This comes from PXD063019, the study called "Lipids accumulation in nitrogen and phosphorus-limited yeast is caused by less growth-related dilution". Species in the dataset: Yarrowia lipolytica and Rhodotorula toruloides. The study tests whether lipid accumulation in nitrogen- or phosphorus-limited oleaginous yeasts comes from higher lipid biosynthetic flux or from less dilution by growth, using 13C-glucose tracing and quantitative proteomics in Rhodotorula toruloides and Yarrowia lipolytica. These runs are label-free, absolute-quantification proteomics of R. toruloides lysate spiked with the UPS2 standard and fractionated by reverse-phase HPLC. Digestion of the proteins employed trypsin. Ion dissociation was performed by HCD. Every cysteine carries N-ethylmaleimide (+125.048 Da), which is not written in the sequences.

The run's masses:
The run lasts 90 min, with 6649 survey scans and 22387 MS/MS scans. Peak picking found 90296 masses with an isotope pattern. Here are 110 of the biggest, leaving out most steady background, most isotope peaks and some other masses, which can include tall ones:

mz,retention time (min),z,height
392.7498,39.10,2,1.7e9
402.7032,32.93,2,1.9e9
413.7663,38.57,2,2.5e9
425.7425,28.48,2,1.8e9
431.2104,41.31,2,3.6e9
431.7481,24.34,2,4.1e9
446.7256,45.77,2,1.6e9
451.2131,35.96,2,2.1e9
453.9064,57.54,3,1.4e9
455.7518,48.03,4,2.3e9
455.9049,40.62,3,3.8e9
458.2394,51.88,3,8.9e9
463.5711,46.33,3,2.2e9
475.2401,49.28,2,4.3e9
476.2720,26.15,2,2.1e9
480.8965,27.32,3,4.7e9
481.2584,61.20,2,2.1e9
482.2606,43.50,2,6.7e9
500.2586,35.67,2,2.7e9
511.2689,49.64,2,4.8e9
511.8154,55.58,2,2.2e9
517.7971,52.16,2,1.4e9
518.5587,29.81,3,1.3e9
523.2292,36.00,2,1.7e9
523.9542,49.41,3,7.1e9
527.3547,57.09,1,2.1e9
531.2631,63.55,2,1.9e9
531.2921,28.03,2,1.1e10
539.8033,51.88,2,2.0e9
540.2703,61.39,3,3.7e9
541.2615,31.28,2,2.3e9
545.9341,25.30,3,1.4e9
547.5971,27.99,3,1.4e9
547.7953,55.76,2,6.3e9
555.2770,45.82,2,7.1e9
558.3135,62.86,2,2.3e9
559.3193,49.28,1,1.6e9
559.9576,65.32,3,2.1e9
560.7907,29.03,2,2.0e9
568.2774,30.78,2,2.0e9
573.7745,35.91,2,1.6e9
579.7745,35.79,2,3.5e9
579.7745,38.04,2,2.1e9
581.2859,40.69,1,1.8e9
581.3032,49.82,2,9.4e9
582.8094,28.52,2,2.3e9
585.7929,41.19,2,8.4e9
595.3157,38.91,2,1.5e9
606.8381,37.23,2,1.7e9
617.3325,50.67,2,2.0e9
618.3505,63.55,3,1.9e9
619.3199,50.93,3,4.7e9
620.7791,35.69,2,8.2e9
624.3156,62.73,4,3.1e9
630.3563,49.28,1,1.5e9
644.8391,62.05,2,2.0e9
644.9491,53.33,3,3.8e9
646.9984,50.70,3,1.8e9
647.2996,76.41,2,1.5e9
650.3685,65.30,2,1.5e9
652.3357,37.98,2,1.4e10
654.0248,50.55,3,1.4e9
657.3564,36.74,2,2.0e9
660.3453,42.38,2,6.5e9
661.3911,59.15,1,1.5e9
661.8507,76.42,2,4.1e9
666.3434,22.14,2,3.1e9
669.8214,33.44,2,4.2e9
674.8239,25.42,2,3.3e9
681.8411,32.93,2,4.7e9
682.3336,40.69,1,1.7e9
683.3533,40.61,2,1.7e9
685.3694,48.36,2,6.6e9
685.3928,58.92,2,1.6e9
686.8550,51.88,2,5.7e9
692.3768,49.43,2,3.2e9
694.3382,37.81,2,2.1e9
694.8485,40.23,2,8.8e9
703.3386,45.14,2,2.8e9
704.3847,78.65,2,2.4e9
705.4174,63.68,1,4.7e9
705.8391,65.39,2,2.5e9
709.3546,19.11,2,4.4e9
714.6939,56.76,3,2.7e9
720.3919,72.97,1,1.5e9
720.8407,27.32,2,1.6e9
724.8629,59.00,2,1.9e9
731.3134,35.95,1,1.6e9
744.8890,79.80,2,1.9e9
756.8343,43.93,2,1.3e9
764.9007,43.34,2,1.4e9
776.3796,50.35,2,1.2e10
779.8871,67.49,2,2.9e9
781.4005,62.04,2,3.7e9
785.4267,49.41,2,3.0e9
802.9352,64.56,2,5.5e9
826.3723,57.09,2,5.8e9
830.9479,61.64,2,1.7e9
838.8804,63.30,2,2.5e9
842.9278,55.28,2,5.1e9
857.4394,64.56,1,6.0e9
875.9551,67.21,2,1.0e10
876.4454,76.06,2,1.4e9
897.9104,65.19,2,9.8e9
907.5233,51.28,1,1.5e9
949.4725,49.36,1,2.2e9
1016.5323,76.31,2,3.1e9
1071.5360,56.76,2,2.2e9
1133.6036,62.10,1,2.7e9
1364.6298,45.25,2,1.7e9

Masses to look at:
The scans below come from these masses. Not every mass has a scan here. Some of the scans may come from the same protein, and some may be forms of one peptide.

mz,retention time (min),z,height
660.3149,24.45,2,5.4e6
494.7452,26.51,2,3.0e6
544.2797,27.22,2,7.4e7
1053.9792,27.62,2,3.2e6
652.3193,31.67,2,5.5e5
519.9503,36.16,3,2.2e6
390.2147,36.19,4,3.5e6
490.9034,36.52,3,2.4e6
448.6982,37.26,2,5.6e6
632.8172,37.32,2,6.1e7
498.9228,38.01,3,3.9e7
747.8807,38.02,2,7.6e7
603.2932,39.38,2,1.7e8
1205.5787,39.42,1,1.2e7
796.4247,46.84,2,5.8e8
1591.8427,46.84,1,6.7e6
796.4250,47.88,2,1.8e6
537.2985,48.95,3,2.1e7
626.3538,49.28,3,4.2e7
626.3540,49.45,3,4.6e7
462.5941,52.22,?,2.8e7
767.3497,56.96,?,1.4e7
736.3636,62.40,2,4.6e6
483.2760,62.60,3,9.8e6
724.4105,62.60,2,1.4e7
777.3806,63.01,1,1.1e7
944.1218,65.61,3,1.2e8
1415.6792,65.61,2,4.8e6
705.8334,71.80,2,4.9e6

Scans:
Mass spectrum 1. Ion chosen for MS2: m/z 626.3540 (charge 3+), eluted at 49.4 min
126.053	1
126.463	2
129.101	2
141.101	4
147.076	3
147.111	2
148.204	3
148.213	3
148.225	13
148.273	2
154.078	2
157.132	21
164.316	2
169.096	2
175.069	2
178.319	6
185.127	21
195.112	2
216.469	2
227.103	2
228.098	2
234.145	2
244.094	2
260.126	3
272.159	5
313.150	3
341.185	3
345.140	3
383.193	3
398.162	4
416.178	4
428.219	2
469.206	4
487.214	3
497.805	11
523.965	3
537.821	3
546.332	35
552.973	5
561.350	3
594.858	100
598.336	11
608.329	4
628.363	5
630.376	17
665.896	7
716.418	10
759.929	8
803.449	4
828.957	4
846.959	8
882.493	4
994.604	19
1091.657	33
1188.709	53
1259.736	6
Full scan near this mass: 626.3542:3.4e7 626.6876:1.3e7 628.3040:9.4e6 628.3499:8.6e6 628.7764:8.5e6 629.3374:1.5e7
Interpreted peaks:
y1 +K 147.11
y2 +S 234.15
y6 628.36
y9 +PLR 994.60
y9++ 497.81
y10 +P 1091.66
y10++ 546.33
y11 +P 1188.71
y11++ 594.86
y12 +A 1259.74
y12++ 630.38
y13++ +A 665.90
y14++ +T 716.42
y15++ +S 759.93
y16++ +S 803.45
y17++ +S 846.96
y18++ +A 882.49
b2 +LA 185.13
b3 +S 272.16
y1-H2O 129.10
y10-NH3++ 537.82
b4-H2O 341.19
b5-H2O 428.22
a2 157.13
internal-AP-CO 141.10
internal-SS-CO 147.08
internal-AP 169.10
internal-SS 175.07
internal-PP 195.11
internal-STA 260.13
internal-PPPLR 561.35
Candidate: LASSSTAAPPPLRPPLSSK - 0.99

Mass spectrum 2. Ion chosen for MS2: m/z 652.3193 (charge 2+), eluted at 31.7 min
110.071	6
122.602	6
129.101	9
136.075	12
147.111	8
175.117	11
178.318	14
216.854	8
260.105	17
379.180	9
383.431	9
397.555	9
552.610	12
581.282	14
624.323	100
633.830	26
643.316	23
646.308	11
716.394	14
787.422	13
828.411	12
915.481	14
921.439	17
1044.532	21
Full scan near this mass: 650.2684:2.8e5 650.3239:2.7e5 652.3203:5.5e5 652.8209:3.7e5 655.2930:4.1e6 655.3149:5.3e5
Interpreted peaks:
y1 +K 147.11
y8 716.39
y9 +A 787.42
y10 +Q 915.48
y11 +E 1044.53
b2 +MQ 260.11
y1-H2O 129.10
precursor-H2O++ 643.32
Candidate: MQEQAGIDAAAAK - 0.90

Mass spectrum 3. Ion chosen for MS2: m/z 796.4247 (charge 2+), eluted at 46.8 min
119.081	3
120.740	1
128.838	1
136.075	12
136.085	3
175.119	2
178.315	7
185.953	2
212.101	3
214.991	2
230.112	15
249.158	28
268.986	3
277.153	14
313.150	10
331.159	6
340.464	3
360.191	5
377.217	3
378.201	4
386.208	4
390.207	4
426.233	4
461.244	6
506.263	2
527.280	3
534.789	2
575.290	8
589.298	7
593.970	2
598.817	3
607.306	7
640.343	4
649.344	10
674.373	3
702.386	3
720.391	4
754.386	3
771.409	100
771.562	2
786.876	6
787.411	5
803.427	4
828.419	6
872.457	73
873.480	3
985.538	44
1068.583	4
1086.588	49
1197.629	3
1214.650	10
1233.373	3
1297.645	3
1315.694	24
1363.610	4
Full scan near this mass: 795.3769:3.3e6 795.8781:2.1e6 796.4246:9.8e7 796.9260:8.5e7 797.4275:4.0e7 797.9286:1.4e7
Interpreted peaks:
y1 +R 175.12
y3 +SQ 390.21
y4 +A 461.24
y5 +N 575.29
y7 +PV 771.41
y7++ 386.21
y8 +T 872.46
y9 +L 985.54
y10 +T 1086.59
y11 +Q 1214.65
y12 +T 1315.69
b2 +YI 277.15
b3 +T 378.20
b4 +Q 506.26
b5 +T 607.31
b6 +L 720.39
y7-NH3 754.39
y10-H2O 1068.58
y10-H2O++ 534.79
y11-NH3 1197.63
y11-H2O++ 598.82
y12-H2O++ 649.34
b3-H2O 360.19
b5-H2O 589.30
b6-H2O 702.39
b7-H2O 803.43
a2 249.16
precursor-H2O++ 787.41
internal-TQ-H2O 212.10
internal-TQ 230.11
internal-TQT-H2O 313.15
internal-TQT 331.16
imm Y 136.08
Candidate: YITQTLTPVNASQR - 0.99

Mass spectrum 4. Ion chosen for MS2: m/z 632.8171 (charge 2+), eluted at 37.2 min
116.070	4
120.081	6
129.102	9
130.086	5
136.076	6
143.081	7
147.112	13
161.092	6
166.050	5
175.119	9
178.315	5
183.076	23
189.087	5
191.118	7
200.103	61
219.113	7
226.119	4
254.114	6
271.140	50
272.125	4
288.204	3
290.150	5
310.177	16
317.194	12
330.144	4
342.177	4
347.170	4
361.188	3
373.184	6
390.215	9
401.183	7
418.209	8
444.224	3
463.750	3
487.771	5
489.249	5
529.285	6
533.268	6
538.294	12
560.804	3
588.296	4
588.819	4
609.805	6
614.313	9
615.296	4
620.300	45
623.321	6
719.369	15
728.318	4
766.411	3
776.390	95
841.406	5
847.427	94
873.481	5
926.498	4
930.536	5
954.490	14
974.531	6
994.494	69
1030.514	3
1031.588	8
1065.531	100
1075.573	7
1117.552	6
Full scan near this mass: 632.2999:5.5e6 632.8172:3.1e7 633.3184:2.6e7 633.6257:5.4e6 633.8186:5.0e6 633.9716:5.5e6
Interpreted peaks:
y1 +R 175.12
y3 +AA 317.19
y5 +TD 533.27
y6 +S 620.30
y7 +V 719.37
y8 +G 776.39
y9 +A 847.43
y10 +F 994.49
y11 +A 1065.53
b2 +AQ 200.10
b3 +A 271.14
b4 +F 418.21
b5 +A 489.25
y12-H2O++ 588.30
b2-NH3 183.08
b3-NH3 254.11
b4-NH3 401.18
a4 390.22
internal-AA 143.08
internal-ST-CO 161.09
internal-ST 189.09
internal-AF-CO 191.12
internal-AF 219.11
internal-AFA 290.15
internal-QAF 347.17
imm F 120.08
Candidate: AQAFAGVSTDAAR - 0.99

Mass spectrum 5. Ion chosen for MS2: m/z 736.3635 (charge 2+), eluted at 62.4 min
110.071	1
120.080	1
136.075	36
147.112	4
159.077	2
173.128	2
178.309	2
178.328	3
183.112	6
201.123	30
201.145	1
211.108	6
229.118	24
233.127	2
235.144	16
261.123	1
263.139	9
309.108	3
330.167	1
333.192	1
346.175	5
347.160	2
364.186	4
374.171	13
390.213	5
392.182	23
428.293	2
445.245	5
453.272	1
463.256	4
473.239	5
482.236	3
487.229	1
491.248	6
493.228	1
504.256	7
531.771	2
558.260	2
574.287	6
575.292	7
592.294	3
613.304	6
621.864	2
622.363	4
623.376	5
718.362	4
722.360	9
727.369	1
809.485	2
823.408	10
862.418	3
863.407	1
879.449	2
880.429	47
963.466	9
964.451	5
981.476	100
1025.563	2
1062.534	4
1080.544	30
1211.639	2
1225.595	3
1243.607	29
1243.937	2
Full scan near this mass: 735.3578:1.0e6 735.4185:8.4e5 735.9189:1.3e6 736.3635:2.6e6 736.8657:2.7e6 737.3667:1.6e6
Interpreted peaks:
y1 +K 147.11
y2 +W 333.19
y3 +G 390.21
y4 +N 504.26
y5 +A 575.29
y6 +F 722.36
y7 +T 823.41
y8 +G 880.43
y9 +T 981.48
y10 +V 1080.54
y11 +Y 1243.61
b2 +EV 229.12
b3 +Y 392.18
b4 +V 491.25
b5 +T 592.29
y4-NH3 487.23
y5-NH3 558.26
y8-H2O 862.42
y8-NH3 863.41
y9-H2O 963.47
y9-NH3 964.45
y9-H2O++ 482.24
y10-H2O 1062.53
y10-H2O++ 531.77
y11-H2O 1225.60
y11-H2O++ 613.30
b2-H2O 211.11
b3-H2O 374.17
b4-H2O 473.24
b5-H2O 574.29
a2 201.12
a3 364.19
a4 463.26
internal-TG 159.08
internal-VY-CO 235.14
internal-VY 263.14
imm F 120.08
imm Y 136.08
Candidate: EVYVTGTFANGWK - 0.99

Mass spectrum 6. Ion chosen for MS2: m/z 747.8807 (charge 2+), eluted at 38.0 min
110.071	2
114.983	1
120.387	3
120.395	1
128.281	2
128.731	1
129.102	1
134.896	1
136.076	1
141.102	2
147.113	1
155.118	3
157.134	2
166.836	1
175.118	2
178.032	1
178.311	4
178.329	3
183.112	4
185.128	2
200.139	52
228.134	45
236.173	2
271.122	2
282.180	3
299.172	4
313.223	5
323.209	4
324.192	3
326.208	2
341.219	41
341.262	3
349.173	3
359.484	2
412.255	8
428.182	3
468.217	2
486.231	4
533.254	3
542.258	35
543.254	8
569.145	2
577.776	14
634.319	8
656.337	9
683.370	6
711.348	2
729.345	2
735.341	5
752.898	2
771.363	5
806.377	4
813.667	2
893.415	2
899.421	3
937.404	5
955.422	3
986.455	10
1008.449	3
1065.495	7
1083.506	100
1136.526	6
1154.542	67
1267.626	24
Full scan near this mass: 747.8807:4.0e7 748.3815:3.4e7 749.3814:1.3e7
Interpreted peaks:
y1 +K 147.11
y3 +SD 349.17
y4 +H 486.23
y5 +G 543.25
y6 +L 656.34
y7 +D 771.36
y8 +Q 899.42
y9 +S 986.46
y10 +P 1083.51
y10++ 542.26
y11 +A 1154.54
y11++ 577.78
y12 +I 1267.63
y12++ 634.32
b2 +NL 228.13
b3 +I 341.22
b4 +A 412.26
y1-H2O 129.10
y4-H2O 468.22
y10-H2O 1065.50
y10-H2O++ 533.25
y11-H2O 1136.53
b3-H2O 323.21
b3-NH3 324.19
a2 200.14
a3 313.22
internal-IA-CO 157.13
internal-IA 185.13
internal-IAP 282.18
internal-PSQD 428.18
imm H 110.07
Candidate: NLIAPSQDLGHSDK - 0.99

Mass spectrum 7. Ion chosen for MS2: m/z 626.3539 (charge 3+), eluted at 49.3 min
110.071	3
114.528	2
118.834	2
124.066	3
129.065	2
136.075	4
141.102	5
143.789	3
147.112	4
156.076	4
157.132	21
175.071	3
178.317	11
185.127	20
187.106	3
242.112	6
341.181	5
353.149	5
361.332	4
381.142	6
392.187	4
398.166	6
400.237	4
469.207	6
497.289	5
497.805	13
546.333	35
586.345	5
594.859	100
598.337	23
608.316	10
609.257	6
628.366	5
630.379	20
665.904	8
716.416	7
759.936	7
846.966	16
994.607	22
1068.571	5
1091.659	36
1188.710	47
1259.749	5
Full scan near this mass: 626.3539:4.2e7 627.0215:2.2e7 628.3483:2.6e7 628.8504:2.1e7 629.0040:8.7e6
Same precursor as scan 1 and at about the same time. The peaks in common include scan 1's y11, y11++, y12, y12++, y13++, y14++, y15++ and y17++.
Interpreted peaks:
y1 +K 147.11
y6 628.37
y9 +PLR 994.61
y9++ 497.81
y10 +P 1091.66
y10++ 546.33
y11 +P 1188.71
y11++ 594.86
y12 +A 1259.75
y12++ 630.38
y13++ +A 665.90
y14++ +T 716.42
y15++ +S 759.94
y17++ +SS 846.97
b2 +LA 185.13
y11-NH3++ 586.35
b4-H2O 341.18
a2 157.13
internal-SS 175.07
Candidate: LASSSTAAPPPLRPPLSSK - 0.99

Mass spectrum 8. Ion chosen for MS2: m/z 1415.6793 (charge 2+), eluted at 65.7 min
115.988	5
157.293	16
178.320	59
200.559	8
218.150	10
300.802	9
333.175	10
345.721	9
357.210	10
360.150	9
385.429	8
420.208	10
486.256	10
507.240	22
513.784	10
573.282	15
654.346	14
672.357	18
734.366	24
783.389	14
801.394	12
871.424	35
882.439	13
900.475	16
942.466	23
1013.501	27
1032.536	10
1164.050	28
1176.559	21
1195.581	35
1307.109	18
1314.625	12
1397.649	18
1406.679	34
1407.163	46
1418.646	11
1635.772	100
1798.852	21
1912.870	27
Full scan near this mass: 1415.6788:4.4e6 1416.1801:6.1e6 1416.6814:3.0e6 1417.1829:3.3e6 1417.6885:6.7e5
Interpreted peaks:
y2 +AK 218.15
y3 +D 333.18
y4 +S 420.21
y5 +S 507.24
y7 +NI 734.37
y8 +H 871.42
y9 +A 942.47
y10 +A 1013.50
y11 +Y 1176.56
y15 1635.77
y16 +Y 1798.85
y17 +N 1912.87
y21++ 1164.05
y24++ +SLT 1314.63
b11 1195.58
b24++ 1307.11
b5-H2O 486.26
b6-H2O 573.28
b7-H2O 672.36
b8-H2O 801.39
b9-H2O 900.48
precursor-H2O++ 1406.68
precursor-NH3++ 1407.16
Candidate: TTSLTSVEVNYPTNFYAAHNISSDAK - 0.99

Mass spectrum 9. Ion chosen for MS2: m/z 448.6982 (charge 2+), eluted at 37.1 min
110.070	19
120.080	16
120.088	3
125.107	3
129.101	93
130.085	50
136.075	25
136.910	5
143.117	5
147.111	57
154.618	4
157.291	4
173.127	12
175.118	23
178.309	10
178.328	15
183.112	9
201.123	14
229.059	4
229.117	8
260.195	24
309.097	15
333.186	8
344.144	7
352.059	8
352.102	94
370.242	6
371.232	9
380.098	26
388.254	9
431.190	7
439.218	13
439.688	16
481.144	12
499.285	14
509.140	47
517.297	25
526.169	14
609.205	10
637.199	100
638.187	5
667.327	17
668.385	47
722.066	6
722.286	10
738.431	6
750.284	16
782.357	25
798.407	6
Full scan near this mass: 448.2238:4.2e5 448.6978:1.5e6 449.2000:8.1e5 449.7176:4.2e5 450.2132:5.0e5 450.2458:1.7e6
Interpreted peaks: no ion series assigned
Candidate: no confident match

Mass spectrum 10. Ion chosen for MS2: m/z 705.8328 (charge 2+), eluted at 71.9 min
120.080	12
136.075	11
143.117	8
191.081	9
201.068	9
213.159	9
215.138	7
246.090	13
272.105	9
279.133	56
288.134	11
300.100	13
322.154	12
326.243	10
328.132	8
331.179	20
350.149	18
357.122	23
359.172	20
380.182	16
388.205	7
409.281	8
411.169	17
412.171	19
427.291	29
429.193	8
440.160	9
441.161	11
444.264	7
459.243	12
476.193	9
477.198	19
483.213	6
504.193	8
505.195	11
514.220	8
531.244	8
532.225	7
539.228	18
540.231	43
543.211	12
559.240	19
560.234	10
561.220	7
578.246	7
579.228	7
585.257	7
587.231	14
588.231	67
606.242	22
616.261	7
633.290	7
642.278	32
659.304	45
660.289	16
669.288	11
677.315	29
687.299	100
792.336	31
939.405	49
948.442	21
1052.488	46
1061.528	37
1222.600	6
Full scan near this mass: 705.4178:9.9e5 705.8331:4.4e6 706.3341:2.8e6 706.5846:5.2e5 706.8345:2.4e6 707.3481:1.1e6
Interpreted peaks:
y5 579.23
y8 +GGV 792.34
y9 +F 939.41
y10 +L 1052.49
y12 +GI 1222.60
y13++ +M 677.32
b3 +GMG 246.09
b4 +I 359.17
y5-H2O 561.22
y6-H2O 660.29
a4 331.18
imm F 120.08
Candidate: GMGILFGGVSDDDK - 0.99

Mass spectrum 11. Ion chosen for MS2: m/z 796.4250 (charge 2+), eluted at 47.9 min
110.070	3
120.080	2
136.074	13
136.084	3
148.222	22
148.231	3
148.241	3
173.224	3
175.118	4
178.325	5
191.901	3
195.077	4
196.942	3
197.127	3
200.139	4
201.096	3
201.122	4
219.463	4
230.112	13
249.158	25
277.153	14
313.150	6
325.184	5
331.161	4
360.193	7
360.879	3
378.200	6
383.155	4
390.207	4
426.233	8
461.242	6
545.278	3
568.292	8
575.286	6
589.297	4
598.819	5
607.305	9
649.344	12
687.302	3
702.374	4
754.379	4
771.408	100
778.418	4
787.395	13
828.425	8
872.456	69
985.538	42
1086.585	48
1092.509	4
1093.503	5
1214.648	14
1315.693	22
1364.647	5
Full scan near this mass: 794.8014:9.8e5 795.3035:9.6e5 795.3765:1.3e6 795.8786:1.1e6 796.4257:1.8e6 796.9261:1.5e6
Same precursor as scan 3. The peaks in common include that scan's y4, y5, y7, y8, y9, y10, y11 and y12.
Interpreted peaks:
y1 +R 175.12
y3 +SQ 390.21
y4 +A 461.24
y5 +N 575.29
y7 +PV 771.41
y8 +T 872.46
y9 +L 985.54
y10 +T 1086.59
y11 +Q 1214.65
y12 +T 1315.69
b2 +YI 277.15
b3 +T 378.20
b5 +QT 607.31
y7-NH3 754.38
y11-H2O++ 598.82
y12-H2O++ 649.34
b3-H2O 360.19
b5-H2O 589.30
b6-H2O 702.37
a2 249.16
internal-PV 197.13
internal-TQ 230.11
internal-TQT-H2O 313.15
internal-TQT 331.16
imm Y 136.07
Candidate: YITQTLTPVNASQR - 0.99

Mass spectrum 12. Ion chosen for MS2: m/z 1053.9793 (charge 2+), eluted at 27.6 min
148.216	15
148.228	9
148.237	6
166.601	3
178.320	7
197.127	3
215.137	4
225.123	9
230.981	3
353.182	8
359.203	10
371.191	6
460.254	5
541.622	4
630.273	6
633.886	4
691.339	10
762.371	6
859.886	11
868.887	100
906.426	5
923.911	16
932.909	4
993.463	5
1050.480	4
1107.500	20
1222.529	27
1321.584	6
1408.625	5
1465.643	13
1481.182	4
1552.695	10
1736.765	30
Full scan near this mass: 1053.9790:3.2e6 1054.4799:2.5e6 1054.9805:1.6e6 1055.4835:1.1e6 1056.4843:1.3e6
Interpreted peaks:
y3 +PSR 359.20
y4 +T 460.25
y7 +GSS 691.34
y8 +A 762.37
y10 +GS 906.43
y11 +S 993.46
y12 +G 1050.48
y13 +G 1107.50
y14 +D 1222.53
y15 +V 1321.58
y16 +S 1408.63
y17 +G 1465.64
y18 +S 1552.70
y20 +PS 1736.77
y20++ 868.89
y21++ +Q 932.91
b3 +ELQ 371.19
y20-H2O++ 859.89
y21-H2O++ 923.91
b2-H2O 225.12
b3-H2O 353.18
a2 215.14
Candidate: ELQPSSGSVDGGSGSAGSSTPSR - 0.99

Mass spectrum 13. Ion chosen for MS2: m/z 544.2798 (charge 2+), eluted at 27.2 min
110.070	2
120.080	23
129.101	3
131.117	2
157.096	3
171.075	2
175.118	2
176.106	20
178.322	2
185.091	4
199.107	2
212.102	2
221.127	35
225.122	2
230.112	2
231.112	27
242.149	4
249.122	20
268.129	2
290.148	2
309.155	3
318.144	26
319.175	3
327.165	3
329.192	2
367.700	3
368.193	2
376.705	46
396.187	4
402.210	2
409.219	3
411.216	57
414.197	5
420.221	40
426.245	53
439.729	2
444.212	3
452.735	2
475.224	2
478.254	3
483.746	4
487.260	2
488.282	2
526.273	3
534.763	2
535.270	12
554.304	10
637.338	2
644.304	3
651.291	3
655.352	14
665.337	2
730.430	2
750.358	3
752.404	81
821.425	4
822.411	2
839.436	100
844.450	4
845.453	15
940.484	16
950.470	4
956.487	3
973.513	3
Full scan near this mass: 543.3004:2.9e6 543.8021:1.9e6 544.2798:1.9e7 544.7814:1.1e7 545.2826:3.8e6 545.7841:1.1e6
Interpreted peaks:
y1 +R 175.12
y3 +GP 329.19
y4 +P 426.25
y5 +Q 554.30
y6 +T 655.35
y7 +P 752.40
y7++ 376.71
y8 +S 839.44
y8++ 420.22
y9 +T 940.48
b2 +FT 249.12
y4-NH3 409.22
y6-H2O 637.34
y6-H2O++ 319.18
y7-H2O++ 367.70
y7-NH3++ 368.19
y8-H2O 821.43
y8-NH3 822.41
y8-H2O++ 411.22
b2-H2O 231.11
b3-H2O 318.14
b6-H2O 644.30
a2 221.13
precursor-H2O++ 535.27
internal-SP-CO 157.10
internal-SP 185.09
internal-PT 199.11
internal-TQ-H2O 212.10
internal-TQ 230.11
internal-PTQ-H2O 309.16
internal-PTQ 327.17
internal-SPTQ 414.20
imm F 120.08
Candidate: FTSPTQPGPR - 0.99

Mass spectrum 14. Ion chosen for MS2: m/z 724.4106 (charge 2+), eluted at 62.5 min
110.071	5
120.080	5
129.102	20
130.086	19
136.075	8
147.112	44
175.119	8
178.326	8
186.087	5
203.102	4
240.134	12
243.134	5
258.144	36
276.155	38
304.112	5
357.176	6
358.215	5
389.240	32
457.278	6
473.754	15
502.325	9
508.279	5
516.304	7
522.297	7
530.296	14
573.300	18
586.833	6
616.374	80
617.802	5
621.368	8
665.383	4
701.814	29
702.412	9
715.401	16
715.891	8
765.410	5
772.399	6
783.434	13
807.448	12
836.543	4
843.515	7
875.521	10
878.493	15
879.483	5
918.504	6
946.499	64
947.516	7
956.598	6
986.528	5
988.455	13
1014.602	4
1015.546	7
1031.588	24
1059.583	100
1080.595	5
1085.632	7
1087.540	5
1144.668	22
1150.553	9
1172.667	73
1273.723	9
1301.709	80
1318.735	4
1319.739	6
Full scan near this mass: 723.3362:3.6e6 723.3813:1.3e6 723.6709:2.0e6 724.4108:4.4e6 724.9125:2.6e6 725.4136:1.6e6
Interpreted peaks:
y1 +K 147.11
y2 +E 276.16
y3 +L 389.24
y4 +I 502.33
y5 +Y 665.38
y7 +PL 875.52
y10++ +SIR 616.37
b3 +TDS 304.11
b5 +IR 573.30
b7 +PL 783.43
b8 +Y 946.50
b8++ 473.75
b9 +I 1059.58
b9++ 530.30
b10 +L 1172.67
b10++ 586.83
b11 +E 1301.71
y1-H2O 129.10
y1-NH3 130.09
y2-H2O 258.14
y8-NH3 1014.60
a8 918.50
a9 1031.59
a10 1144.67
a11 1273.72
precursor-H2O++ 715.40
precursor-NH3++ 715.89
internal-LE 243.13
imm Y 136.08
Candidate: TDSIRPLYILEK - 0.99

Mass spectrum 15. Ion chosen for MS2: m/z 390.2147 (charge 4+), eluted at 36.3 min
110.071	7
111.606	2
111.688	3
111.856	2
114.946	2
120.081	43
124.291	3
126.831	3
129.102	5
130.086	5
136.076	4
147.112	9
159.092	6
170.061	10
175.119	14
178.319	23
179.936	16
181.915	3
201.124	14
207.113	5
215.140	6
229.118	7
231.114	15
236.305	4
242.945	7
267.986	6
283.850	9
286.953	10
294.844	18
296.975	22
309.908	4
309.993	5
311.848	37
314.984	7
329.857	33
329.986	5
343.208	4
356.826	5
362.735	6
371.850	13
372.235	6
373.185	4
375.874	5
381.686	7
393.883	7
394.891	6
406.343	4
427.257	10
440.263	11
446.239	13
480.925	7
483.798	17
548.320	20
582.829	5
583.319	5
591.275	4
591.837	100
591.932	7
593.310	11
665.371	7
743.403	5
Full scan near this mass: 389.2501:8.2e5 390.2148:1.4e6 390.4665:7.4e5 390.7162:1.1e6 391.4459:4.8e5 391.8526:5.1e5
Interpreted peaks:
y1 +R 175.12
y3 +PA 343.21
y4 +P 440.26
y6++ +RK 362.74
y7++ +E 427.26
y8++ +L 483.80
y9++ +E 548.32
y10++ +S 591.84
y10+++ 394.89
y11++ +F 665.37
b2 +VE 229.12
y10-H2O++ 582.83
y10-NH3++ 583.32
a2 201.12
imm F 120.08
Candidate: VEFSELERKPPAR - 0.99

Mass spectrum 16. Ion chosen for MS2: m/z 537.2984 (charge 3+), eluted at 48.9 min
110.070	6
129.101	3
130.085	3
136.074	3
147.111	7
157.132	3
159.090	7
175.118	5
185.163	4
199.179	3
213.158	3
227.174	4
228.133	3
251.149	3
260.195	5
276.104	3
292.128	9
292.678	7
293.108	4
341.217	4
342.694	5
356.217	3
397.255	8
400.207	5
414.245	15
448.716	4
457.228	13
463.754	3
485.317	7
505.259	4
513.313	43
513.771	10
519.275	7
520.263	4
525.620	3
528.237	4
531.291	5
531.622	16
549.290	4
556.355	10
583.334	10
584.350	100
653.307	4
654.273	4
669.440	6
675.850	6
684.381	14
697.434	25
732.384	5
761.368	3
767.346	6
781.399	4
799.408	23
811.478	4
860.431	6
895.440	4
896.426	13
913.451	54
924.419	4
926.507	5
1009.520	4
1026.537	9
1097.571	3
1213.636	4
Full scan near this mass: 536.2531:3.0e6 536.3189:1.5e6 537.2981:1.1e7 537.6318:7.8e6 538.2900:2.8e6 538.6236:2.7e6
Interpreted peaks:
y1 +K 147.11
y2 +L 260.20
y3 +H 397.26
y4 +W 583.33
y5 +T 684.38
y5++ 342.69
y6 +D 799.41
y6++ 400.21
y7 +N 913.45
y7++ 457.23
y8 +L 1026.54
y8++ 513.77
y9 +A 1097.57
y9++ 549.29
b4 414.25
b5 +V 513.31
b6 +A 584.35
b6++ 292.68
b7 +L 697.43
b8 +N 811.48
b9 +D 926.51
b9++ 463.75
b11 +TW 1213.64
b12++ +H 675.85
b13++ +L 732.38
y1-H2O 129.10
y1-NH3 130.09
y6-H2O 781.40
y7-H2O 895.44
y7-NH3 896.43
y7-NH3++ 448.72
y8-NH3++ 505.26
a5 485.32
a6 556.36
a7 669.44
precursor-H2O+++ 531.29
precursor-NH3+++ 531.62
internal-LN 228.13
internal-HL 251.15
internal-GVAL 341.22
imm H 110.07
imm W 159.09
Candidate: RVTGVALNDTWHLK - 0.99

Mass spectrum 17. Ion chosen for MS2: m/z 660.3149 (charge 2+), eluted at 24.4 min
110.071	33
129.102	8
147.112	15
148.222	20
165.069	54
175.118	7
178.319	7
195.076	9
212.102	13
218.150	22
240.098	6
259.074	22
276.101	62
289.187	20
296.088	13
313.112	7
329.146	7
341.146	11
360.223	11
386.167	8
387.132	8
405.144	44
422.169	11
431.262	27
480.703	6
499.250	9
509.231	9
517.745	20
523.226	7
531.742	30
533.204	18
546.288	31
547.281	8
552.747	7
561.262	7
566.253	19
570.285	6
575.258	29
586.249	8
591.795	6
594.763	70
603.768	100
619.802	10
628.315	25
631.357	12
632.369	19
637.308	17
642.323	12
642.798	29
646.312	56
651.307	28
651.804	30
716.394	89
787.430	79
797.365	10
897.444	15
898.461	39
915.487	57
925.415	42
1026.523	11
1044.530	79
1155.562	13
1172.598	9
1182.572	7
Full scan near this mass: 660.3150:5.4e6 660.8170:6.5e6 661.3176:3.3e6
Relative to scan 2, the neutral mass is about 15.99 Da heavier. Recurring here: scan 2's y1, y8, y9, y10 and y11. Moved by the same mass: that scan's b2 to 276.10.
Interpreted peaks:
y1 +K 147.11
y2 +A 218.15
y3 +A 289.19
y4 +A 360.22
y5 +A 431.26
y6 +D 546.29
y8 +GI 716.39
y9 +A 787.43
y10 +Q 915.49
y11 +E 1044.53
y12 +Q 1172.60
b2 +M(ox)Q 276.10
b3 +E 405.14
b4 +Q 533.20
y1-H2O 129.10
y10-NH3 898.46
y11-H2O 1026.52
y12-NH3 1155.56
b2-CH4SO 212.10
b2-NH3 259.07
b3-CH4SO 341.15
b3-H2O 387.13
precursor-CH4SO++ 628.32
precursor-H2O++ 651.31
precursor-NH3++ 651.80
internal-EQA 329.15
internal-QEQ 386.17
Candidate: M(ox)QEQAGIDAAAAK - 0.99

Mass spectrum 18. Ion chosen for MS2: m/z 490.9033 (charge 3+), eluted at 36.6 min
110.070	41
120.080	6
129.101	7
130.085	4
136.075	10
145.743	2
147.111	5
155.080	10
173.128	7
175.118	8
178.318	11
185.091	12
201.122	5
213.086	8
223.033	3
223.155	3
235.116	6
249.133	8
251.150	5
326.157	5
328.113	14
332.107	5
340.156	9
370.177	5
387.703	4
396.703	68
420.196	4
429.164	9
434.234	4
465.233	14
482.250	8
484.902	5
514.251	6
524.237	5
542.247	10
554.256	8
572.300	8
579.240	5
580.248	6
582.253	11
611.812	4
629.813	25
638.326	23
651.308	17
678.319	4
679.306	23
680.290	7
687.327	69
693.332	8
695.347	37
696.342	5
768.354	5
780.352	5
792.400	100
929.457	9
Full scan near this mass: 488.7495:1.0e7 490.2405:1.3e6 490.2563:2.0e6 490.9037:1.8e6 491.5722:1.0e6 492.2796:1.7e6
Interpreted peaks:
y1 +R 175.12
y4 +TSA 434.23
y6 +FG 638.33
y7 +G 695.35
y8 +P 792.40
y8++ 396.70
y9 +H 929.46
y9++ 465.23
y11++ +TL 572.30
y12++ +D 629.81
y13++ +D 687.33
b2 +PD 213.09
b3 +D 328.11
b4 +T 429.16
b5 +L 542.25
b6 +H 679.31
b6++ 340.16
y7-NH3 678.32
y8-H2O++ 387.70
b5-H2O 524.24
a2 185.09
a5 514.25
a6 651.31
precursor-H2O+++ 484.90
internal-PG 155.08
internal-LH-CO 223.16
internal-LH 251.15
internal-DDT 332.11
imm H 110.07
imm F 120.08
Candidate: PDDTLHPGFGTSAR - 0.99

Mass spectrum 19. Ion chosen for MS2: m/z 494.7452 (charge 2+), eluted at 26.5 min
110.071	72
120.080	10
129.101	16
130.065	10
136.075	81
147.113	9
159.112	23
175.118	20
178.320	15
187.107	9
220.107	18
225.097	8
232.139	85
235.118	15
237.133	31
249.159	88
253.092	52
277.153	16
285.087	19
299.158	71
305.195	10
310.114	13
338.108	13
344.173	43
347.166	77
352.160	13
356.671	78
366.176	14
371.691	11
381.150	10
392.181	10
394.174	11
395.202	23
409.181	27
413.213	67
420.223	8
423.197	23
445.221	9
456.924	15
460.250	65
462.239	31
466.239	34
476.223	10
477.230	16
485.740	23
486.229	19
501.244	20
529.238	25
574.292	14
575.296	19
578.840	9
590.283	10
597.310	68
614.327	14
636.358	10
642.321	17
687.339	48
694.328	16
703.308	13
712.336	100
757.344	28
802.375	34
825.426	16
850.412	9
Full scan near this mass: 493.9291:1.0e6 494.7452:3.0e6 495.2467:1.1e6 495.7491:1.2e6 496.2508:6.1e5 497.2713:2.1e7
Interpreted peaks:
y1 +R 175.12
y2 +G 232.14
y5 +DLH 597.31
y5++ 299.16
y6 +D 712.34
y6++ 356.67
y7 +L 825.43
y7++ 413.21
b2 +YL 277.15
b3 +D 392.18
b6 +DLH 757.34
y6-H2O 694.33
a2 249.16
precursor-H2O++ 485.74
precursor-NH3++ 486.23
internal-DLH 366.18
internal-DLHG 423.20
imm H 110.07
imm Y 136.08
Candidate: YLDDLHGR - 0.50; alternatively something else - 0.50

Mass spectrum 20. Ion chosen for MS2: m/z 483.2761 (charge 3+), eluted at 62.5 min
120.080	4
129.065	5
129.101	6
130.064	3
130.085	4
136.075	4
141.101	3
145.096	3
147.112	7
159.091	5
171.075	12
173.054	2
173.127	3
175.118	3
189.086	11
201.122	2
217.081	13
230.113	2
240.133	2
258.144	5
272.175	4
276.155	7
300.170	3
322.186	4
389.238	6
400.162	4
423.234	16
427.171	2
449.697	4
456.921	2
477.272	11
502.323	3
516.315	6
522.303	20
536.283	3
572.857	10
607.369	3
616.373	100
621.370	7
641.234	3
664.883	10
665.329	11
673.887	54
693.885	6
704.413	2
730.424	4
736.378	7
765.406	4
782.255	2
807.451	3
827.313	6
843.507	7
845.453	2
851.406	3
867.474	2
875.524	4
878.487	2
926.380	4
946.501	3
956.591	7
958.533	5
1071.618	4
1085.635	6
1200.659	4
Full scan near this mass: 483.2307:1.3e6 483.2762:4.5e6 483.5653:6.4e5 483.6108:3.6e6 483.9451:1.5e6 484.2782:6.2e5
Same neutral mass as scan 14, in a different charge state and at about the same time. Shared peaks include scan 14's b8, y1, y2, y3, y4, y7 and y10++.
Interpreted peaks:
y1 +K 147.11
y2 +E 276.16
y3 +L 389.24
y4 +I 502.32
y7 +PLY 875.52
y8++ +R 516.32
y9++ +I 572.86
y10++ +S 616.37
y11++ +D 673.89
b2 +TD 217.08
b8 946.50
y1-H2O 129.10
y1-NH3 130.09
y2-H2O 258.14
y10-H2O++ 607.37
y11-H2O++ 664.88
a2 189.09
precursor-H2O+++ 477.27
internal-SI-CO 173.13
internal-SI 201.12
imm Y 136.08
Candidate: TDSIRPLYILEK - 0.99

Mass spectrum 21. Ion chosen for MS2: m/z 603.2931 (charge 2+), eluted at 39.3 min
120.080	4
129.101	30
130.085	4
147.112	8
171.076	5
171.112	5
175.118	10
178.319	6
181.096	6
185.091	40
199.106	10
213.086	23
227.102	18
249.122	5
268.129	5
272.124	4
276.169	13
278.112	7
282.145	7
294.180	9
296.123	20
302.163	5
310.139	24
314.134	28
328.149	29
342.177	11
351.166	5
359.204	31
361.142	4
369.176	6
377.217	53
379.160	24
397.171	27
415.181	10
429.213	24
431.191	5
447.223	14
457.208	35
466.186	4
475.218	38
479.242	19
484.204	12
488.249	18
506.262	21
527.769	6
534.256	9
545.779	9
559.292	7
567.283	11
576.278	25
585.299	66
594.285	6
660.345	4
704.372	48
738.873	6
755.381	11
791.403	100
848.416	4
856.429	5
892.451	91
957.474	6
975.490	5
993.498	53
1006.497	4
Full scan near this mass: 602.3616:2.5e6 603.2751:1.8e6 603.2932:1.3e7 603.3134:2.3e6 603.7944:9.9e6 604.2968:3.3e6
Interpreted peaks:
y1 +R 175.12
y3 +PS 359.20
y5++ +PF 302.16
y6 +T 704.37
y7 +S 791.40
y8 +T 892.45
y9 +T 993.50
y10++ +P 545.78
b2 +DP 213.09
b3 +T 314.13
b4 +T 415.18
y3-NH3 342.18
y9-H2O 975.49
y9-H2O++ 488.25
b3-H2O 296.12
b4-H2O 397.17
b5-H2O 484.20
a2 185.09
precursor-H2O++ 594.29
internal-PT-CO 171.11
internal-PT-H2O 181.10
internal-PT 199.11
internal-PFPS 429.21
imm F 120.08
Candidate: DPTTSTPFPSR - 0.99

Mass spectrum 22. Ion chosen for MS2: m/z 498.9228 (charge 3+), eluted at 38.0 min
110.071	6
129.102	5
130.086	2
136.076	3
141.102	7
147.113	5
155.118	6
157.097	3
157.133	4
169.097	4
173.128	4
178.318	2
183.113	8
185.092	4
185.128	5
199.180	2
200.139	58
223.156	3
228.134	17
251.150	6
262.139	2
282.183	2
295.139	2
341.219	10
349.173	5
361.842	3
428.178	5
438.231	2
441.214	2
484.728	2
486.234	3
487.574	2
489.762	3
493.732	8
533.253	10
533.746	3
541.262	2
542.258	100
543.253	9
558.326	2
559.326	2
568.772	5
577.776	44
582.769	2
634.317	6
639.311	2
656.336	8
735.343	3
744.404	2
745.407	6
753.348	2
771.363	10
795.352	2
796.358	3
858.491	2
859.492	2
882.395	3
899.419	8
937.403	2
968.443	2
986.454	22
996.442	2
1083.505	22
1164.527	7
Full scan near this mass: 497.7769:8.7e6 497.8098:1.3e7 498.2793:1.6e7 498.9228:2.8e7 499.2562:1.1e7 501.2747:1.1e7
Same neutral mass as scan 6, in a different charge state and at about the same time. The peaks in common include that scan's y6, y7, y8, y9, y10, y10++, y11++ and y12++.
Interpreted peaks:
y1 +K 147.11
y2 +D 262.14
y3 +S 349.17
y4 +H 486.23
y5 +G 543.25
y6 +L 656.34
y7 +D 771.36
y8 +Q 899.42
y9 +S 986.45
y9++ 493.73
y10 +P 1083.51
y10++ 542.26
y11++ +A 577.78
y12++ +I 634.32
b2 +NL 228.13
b3 +I 341.22
y1-H2O 129.10
y1-NH3 130.09
y6-NH3 639.31
y7-H2O 753.35
y8-NH3 882.40
y8-H2O++ 441.21
y9-H2O 968.44
y9-H2O++ 484.73
y10-H2O++ 533.25
y10-NH3++ 533.75
y11-H2O++ 568.77
a2 200.14
internal-AP-CO 141.10
internal-PS-CO 157.10
internal-IA-CO 157.13
internal-AP 169.10
internal-PS 185.09
internal-IA 185.13
internal-IAP 282.18
internal-PSQD 428.18
internal-PSQDL 541.26
imm H 110.07
Candidate: NLIAPSQDLGHSDK - 0.99

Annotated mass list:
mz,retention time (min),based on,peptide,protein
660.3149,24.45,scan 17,M(ox)QEQAGIDAAAAK,DUF4110 domain-containing protein (A0A2S9ZWY5)
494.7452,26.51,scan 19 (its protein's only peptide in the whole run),YLDDLHGR (only a guess),"F-box domain containing protein (A0A511K703), if the peptide is right (rests on one peptide)"
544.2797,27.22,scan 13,FTSPTQPGPR,DUF4110 domain-containing protein (A0A2S9ZWY5)
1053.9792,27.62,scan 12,ELQPSSGSVDGGSGSAGSSTPSR,BY PROTMAP: gi|472580749|gb|EMS18527.1| AMP-activated protein kinase beta subunit [Rhodosporidium toruloides NP11] gi|647402975|emb|CDR49163.1| RHTO0S23e02014g1_1 [Rhodosporidium toruloides] (A0A0K3C5N9)
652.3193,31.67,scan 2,MQEQAGIDAAAAK,DUF4110 domain-containing protein (A0A2S9ZWY5)
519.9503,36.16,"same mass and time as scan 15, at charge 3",VEFSELERKPPAR,DUF4110 domain-containing protein (A0A2S9ZWY5)
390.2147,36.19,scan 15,VEFSELERKPPAR,DUF4110 domain-containing protein (A0A2S9ZWY5)
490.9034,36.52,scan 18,PDDTLHPGFGTSAR,BY PROTMAP: gi|472580749|gb|EMS18527.1| AMP-activated protein kinase beta subunit [Rhodosporidium toruloides NP11] gi|647402975|emb|CDR49163.1| RHTO0S23e02014g1_1 [Rhodosporidium toruloides] (A0A0K3C5N9)
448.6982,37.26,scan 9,unknown,-
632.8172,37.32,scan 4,AQAFAGVSTDAAR,DUF4110 domain-containing protein (A0A2S9ZWY5)
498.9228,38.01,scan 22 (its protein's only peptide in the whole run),NLIAPSQDLGHSDK,"BY PROTMAP: gi|472587152|gb|EMS24651.1| selenoprotein, Rdx type family protein [Rhodosporidium toruloides NP11] gi|647394661|emb|CDR35894.1| RHTO0S01e09626g1_1 [Rhodosporidium toruloides] (A0A0K3CA75) (rests on one peptide)"
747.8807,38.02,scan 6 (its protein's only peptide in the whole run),NLIAPSQDLGHSDK,"BY PROTMAP: gi|472587152|gb|EMS24651.1| selenoprotein, Rdx type family protein [Rhodosporidium toruloides NP11] gi|647394661|emb|CDR35894.1| RHTO0S01e09626g1_1 [Rhodosporidium toruloides] (A0A0K3CA75) (rests on one peptide)"
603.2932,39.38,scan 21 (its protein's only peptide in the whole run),DPTTSTPFPSR,Chalcone-flavanone isomerase-domain containing protein (A0A0K3CH23) (rests on one peptide)
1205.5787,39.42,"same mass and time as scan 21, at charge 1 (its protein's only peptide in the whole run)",DPTTSTPFPSR,Chalcone-flavanone isomerase-domain containing protein (A0A0K3CH23) (rests on one peptide)
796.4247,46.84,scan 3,YITQTLTPVNASQR,FGENESH: predicted gene_1.535 protein (A0A0K3C4U7)
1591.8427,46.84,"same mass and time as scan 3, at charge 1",YITQTLTPVNASQR,FGENESH: predicted gene_1.535 protein (A0A0K3C4U7)
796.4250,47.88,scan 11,YITQTLTPVNASQR,FGENESH: predicted gene_1.535 protein (A0A0K3C4U7)
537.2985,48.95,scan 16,RVTGVALNDTWHLK,DUF4110 domain-containing protein (A0A2S9ZWY5)
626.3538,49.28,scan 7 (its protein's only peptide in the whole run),LASSSTAAPPPLRPPLSSK,BY PROTMAP: gi|472581932|gb|EMS19640.1| threonine aldolase [Rhodosporidium toruloides NP11] gi|647394978|emb|CDR36214.1| RHTO0S01e16754g1_1 [Rhodosporidium toruloides] (A0A0K3C5G1) (rests on one peptide)
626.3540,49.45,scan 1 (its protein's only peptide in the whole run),LASSSTAAPPPLRPPLSSK,BY PROTMAP: gi|472581932|gb|EMS19640.1| threonine aldolase [Rhodosporidium toruloides NP11] gi|647394978|emb|CDR36214.1| RHTO0S01e16754g1_1 [Rhodosporidium toruloides] (A0A0K3C5G1) (rests on one peptide)
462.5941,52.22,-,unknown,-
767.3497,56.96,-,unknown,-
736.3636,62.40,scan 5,EVYVTGTFANGWK,BY PROTMAP: gi|472580749|gb|EMS18527.1| AMP-activated protein kinase beta subunit [Rhodosporidium toruloides NP11] gi|647402975|emb|CDR49163.1| RHTO0S23e02014g1_1 [Rhodosporidium toruloides] (A0A0K3C5N9)
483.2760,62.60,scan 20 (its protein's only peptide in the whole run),TDSIRPLYILEK,SMC hinge domain-containing protein (A0A0K3CSK1) (rests on one peptide)
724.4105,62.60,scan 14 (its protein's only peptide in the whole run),TDSIRPLYILEK,SMC hinge domain-containing protein (A0A0K3CSK1) (rests on one peptide)
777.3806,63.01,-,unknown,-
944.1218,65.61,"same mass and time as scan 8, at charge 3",TTSLTSVEVNYPTNFYAAHNISSDAK,FGENESH: predicted gene_1.535 protein (A0A0K3C4U7)
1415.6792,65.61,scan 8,TTSLTSVEVNYPTNFYAAHNISSDAK,FGENESH: predicted gene_1.535 protein (A0A0K3C4U7)
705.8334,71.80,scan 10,GMGILFGGVSDDDK,DUF4110 domain-containing protein (A0A2S9ZWY5)

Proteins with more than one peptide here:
- Scans 2, 4, 10, 13, 15, 16 and 17: 6 peptides of DUF4110 domain-containing protein (AAT19DRAFT_11499, A0A2S9ZWY5). These scans cover residues 131-140, 245-257, 286-299, 342-355, 648-660 and 727-739 of its 754 residues.
- Scans 3, 8 and 11: 2 peptides of FGENESH: predicted gene_1.535 protein (FGENESH: predicted gene_1.535, A0A0K3C4U7). These scans cover residues 64-77 and 108-133 of its 261 residues.
- Scans 5, 12 and 18: 3 peptides of BY PROTMAP: gi|472580749|gb|EMS18527.1| AMP-activated protein kinase beta subunit [Rhodosporidium toruloides NP11] gi|647402975|emb|CDR49163.1| RHTO0S23e02014g1_1 [Rhodosporidium toruloides] (FGENESH: predicted gene_1.14, A0A0K3C5N9). These scans cover residues 238-251, 314-336 and 516-528 of its 799 residues.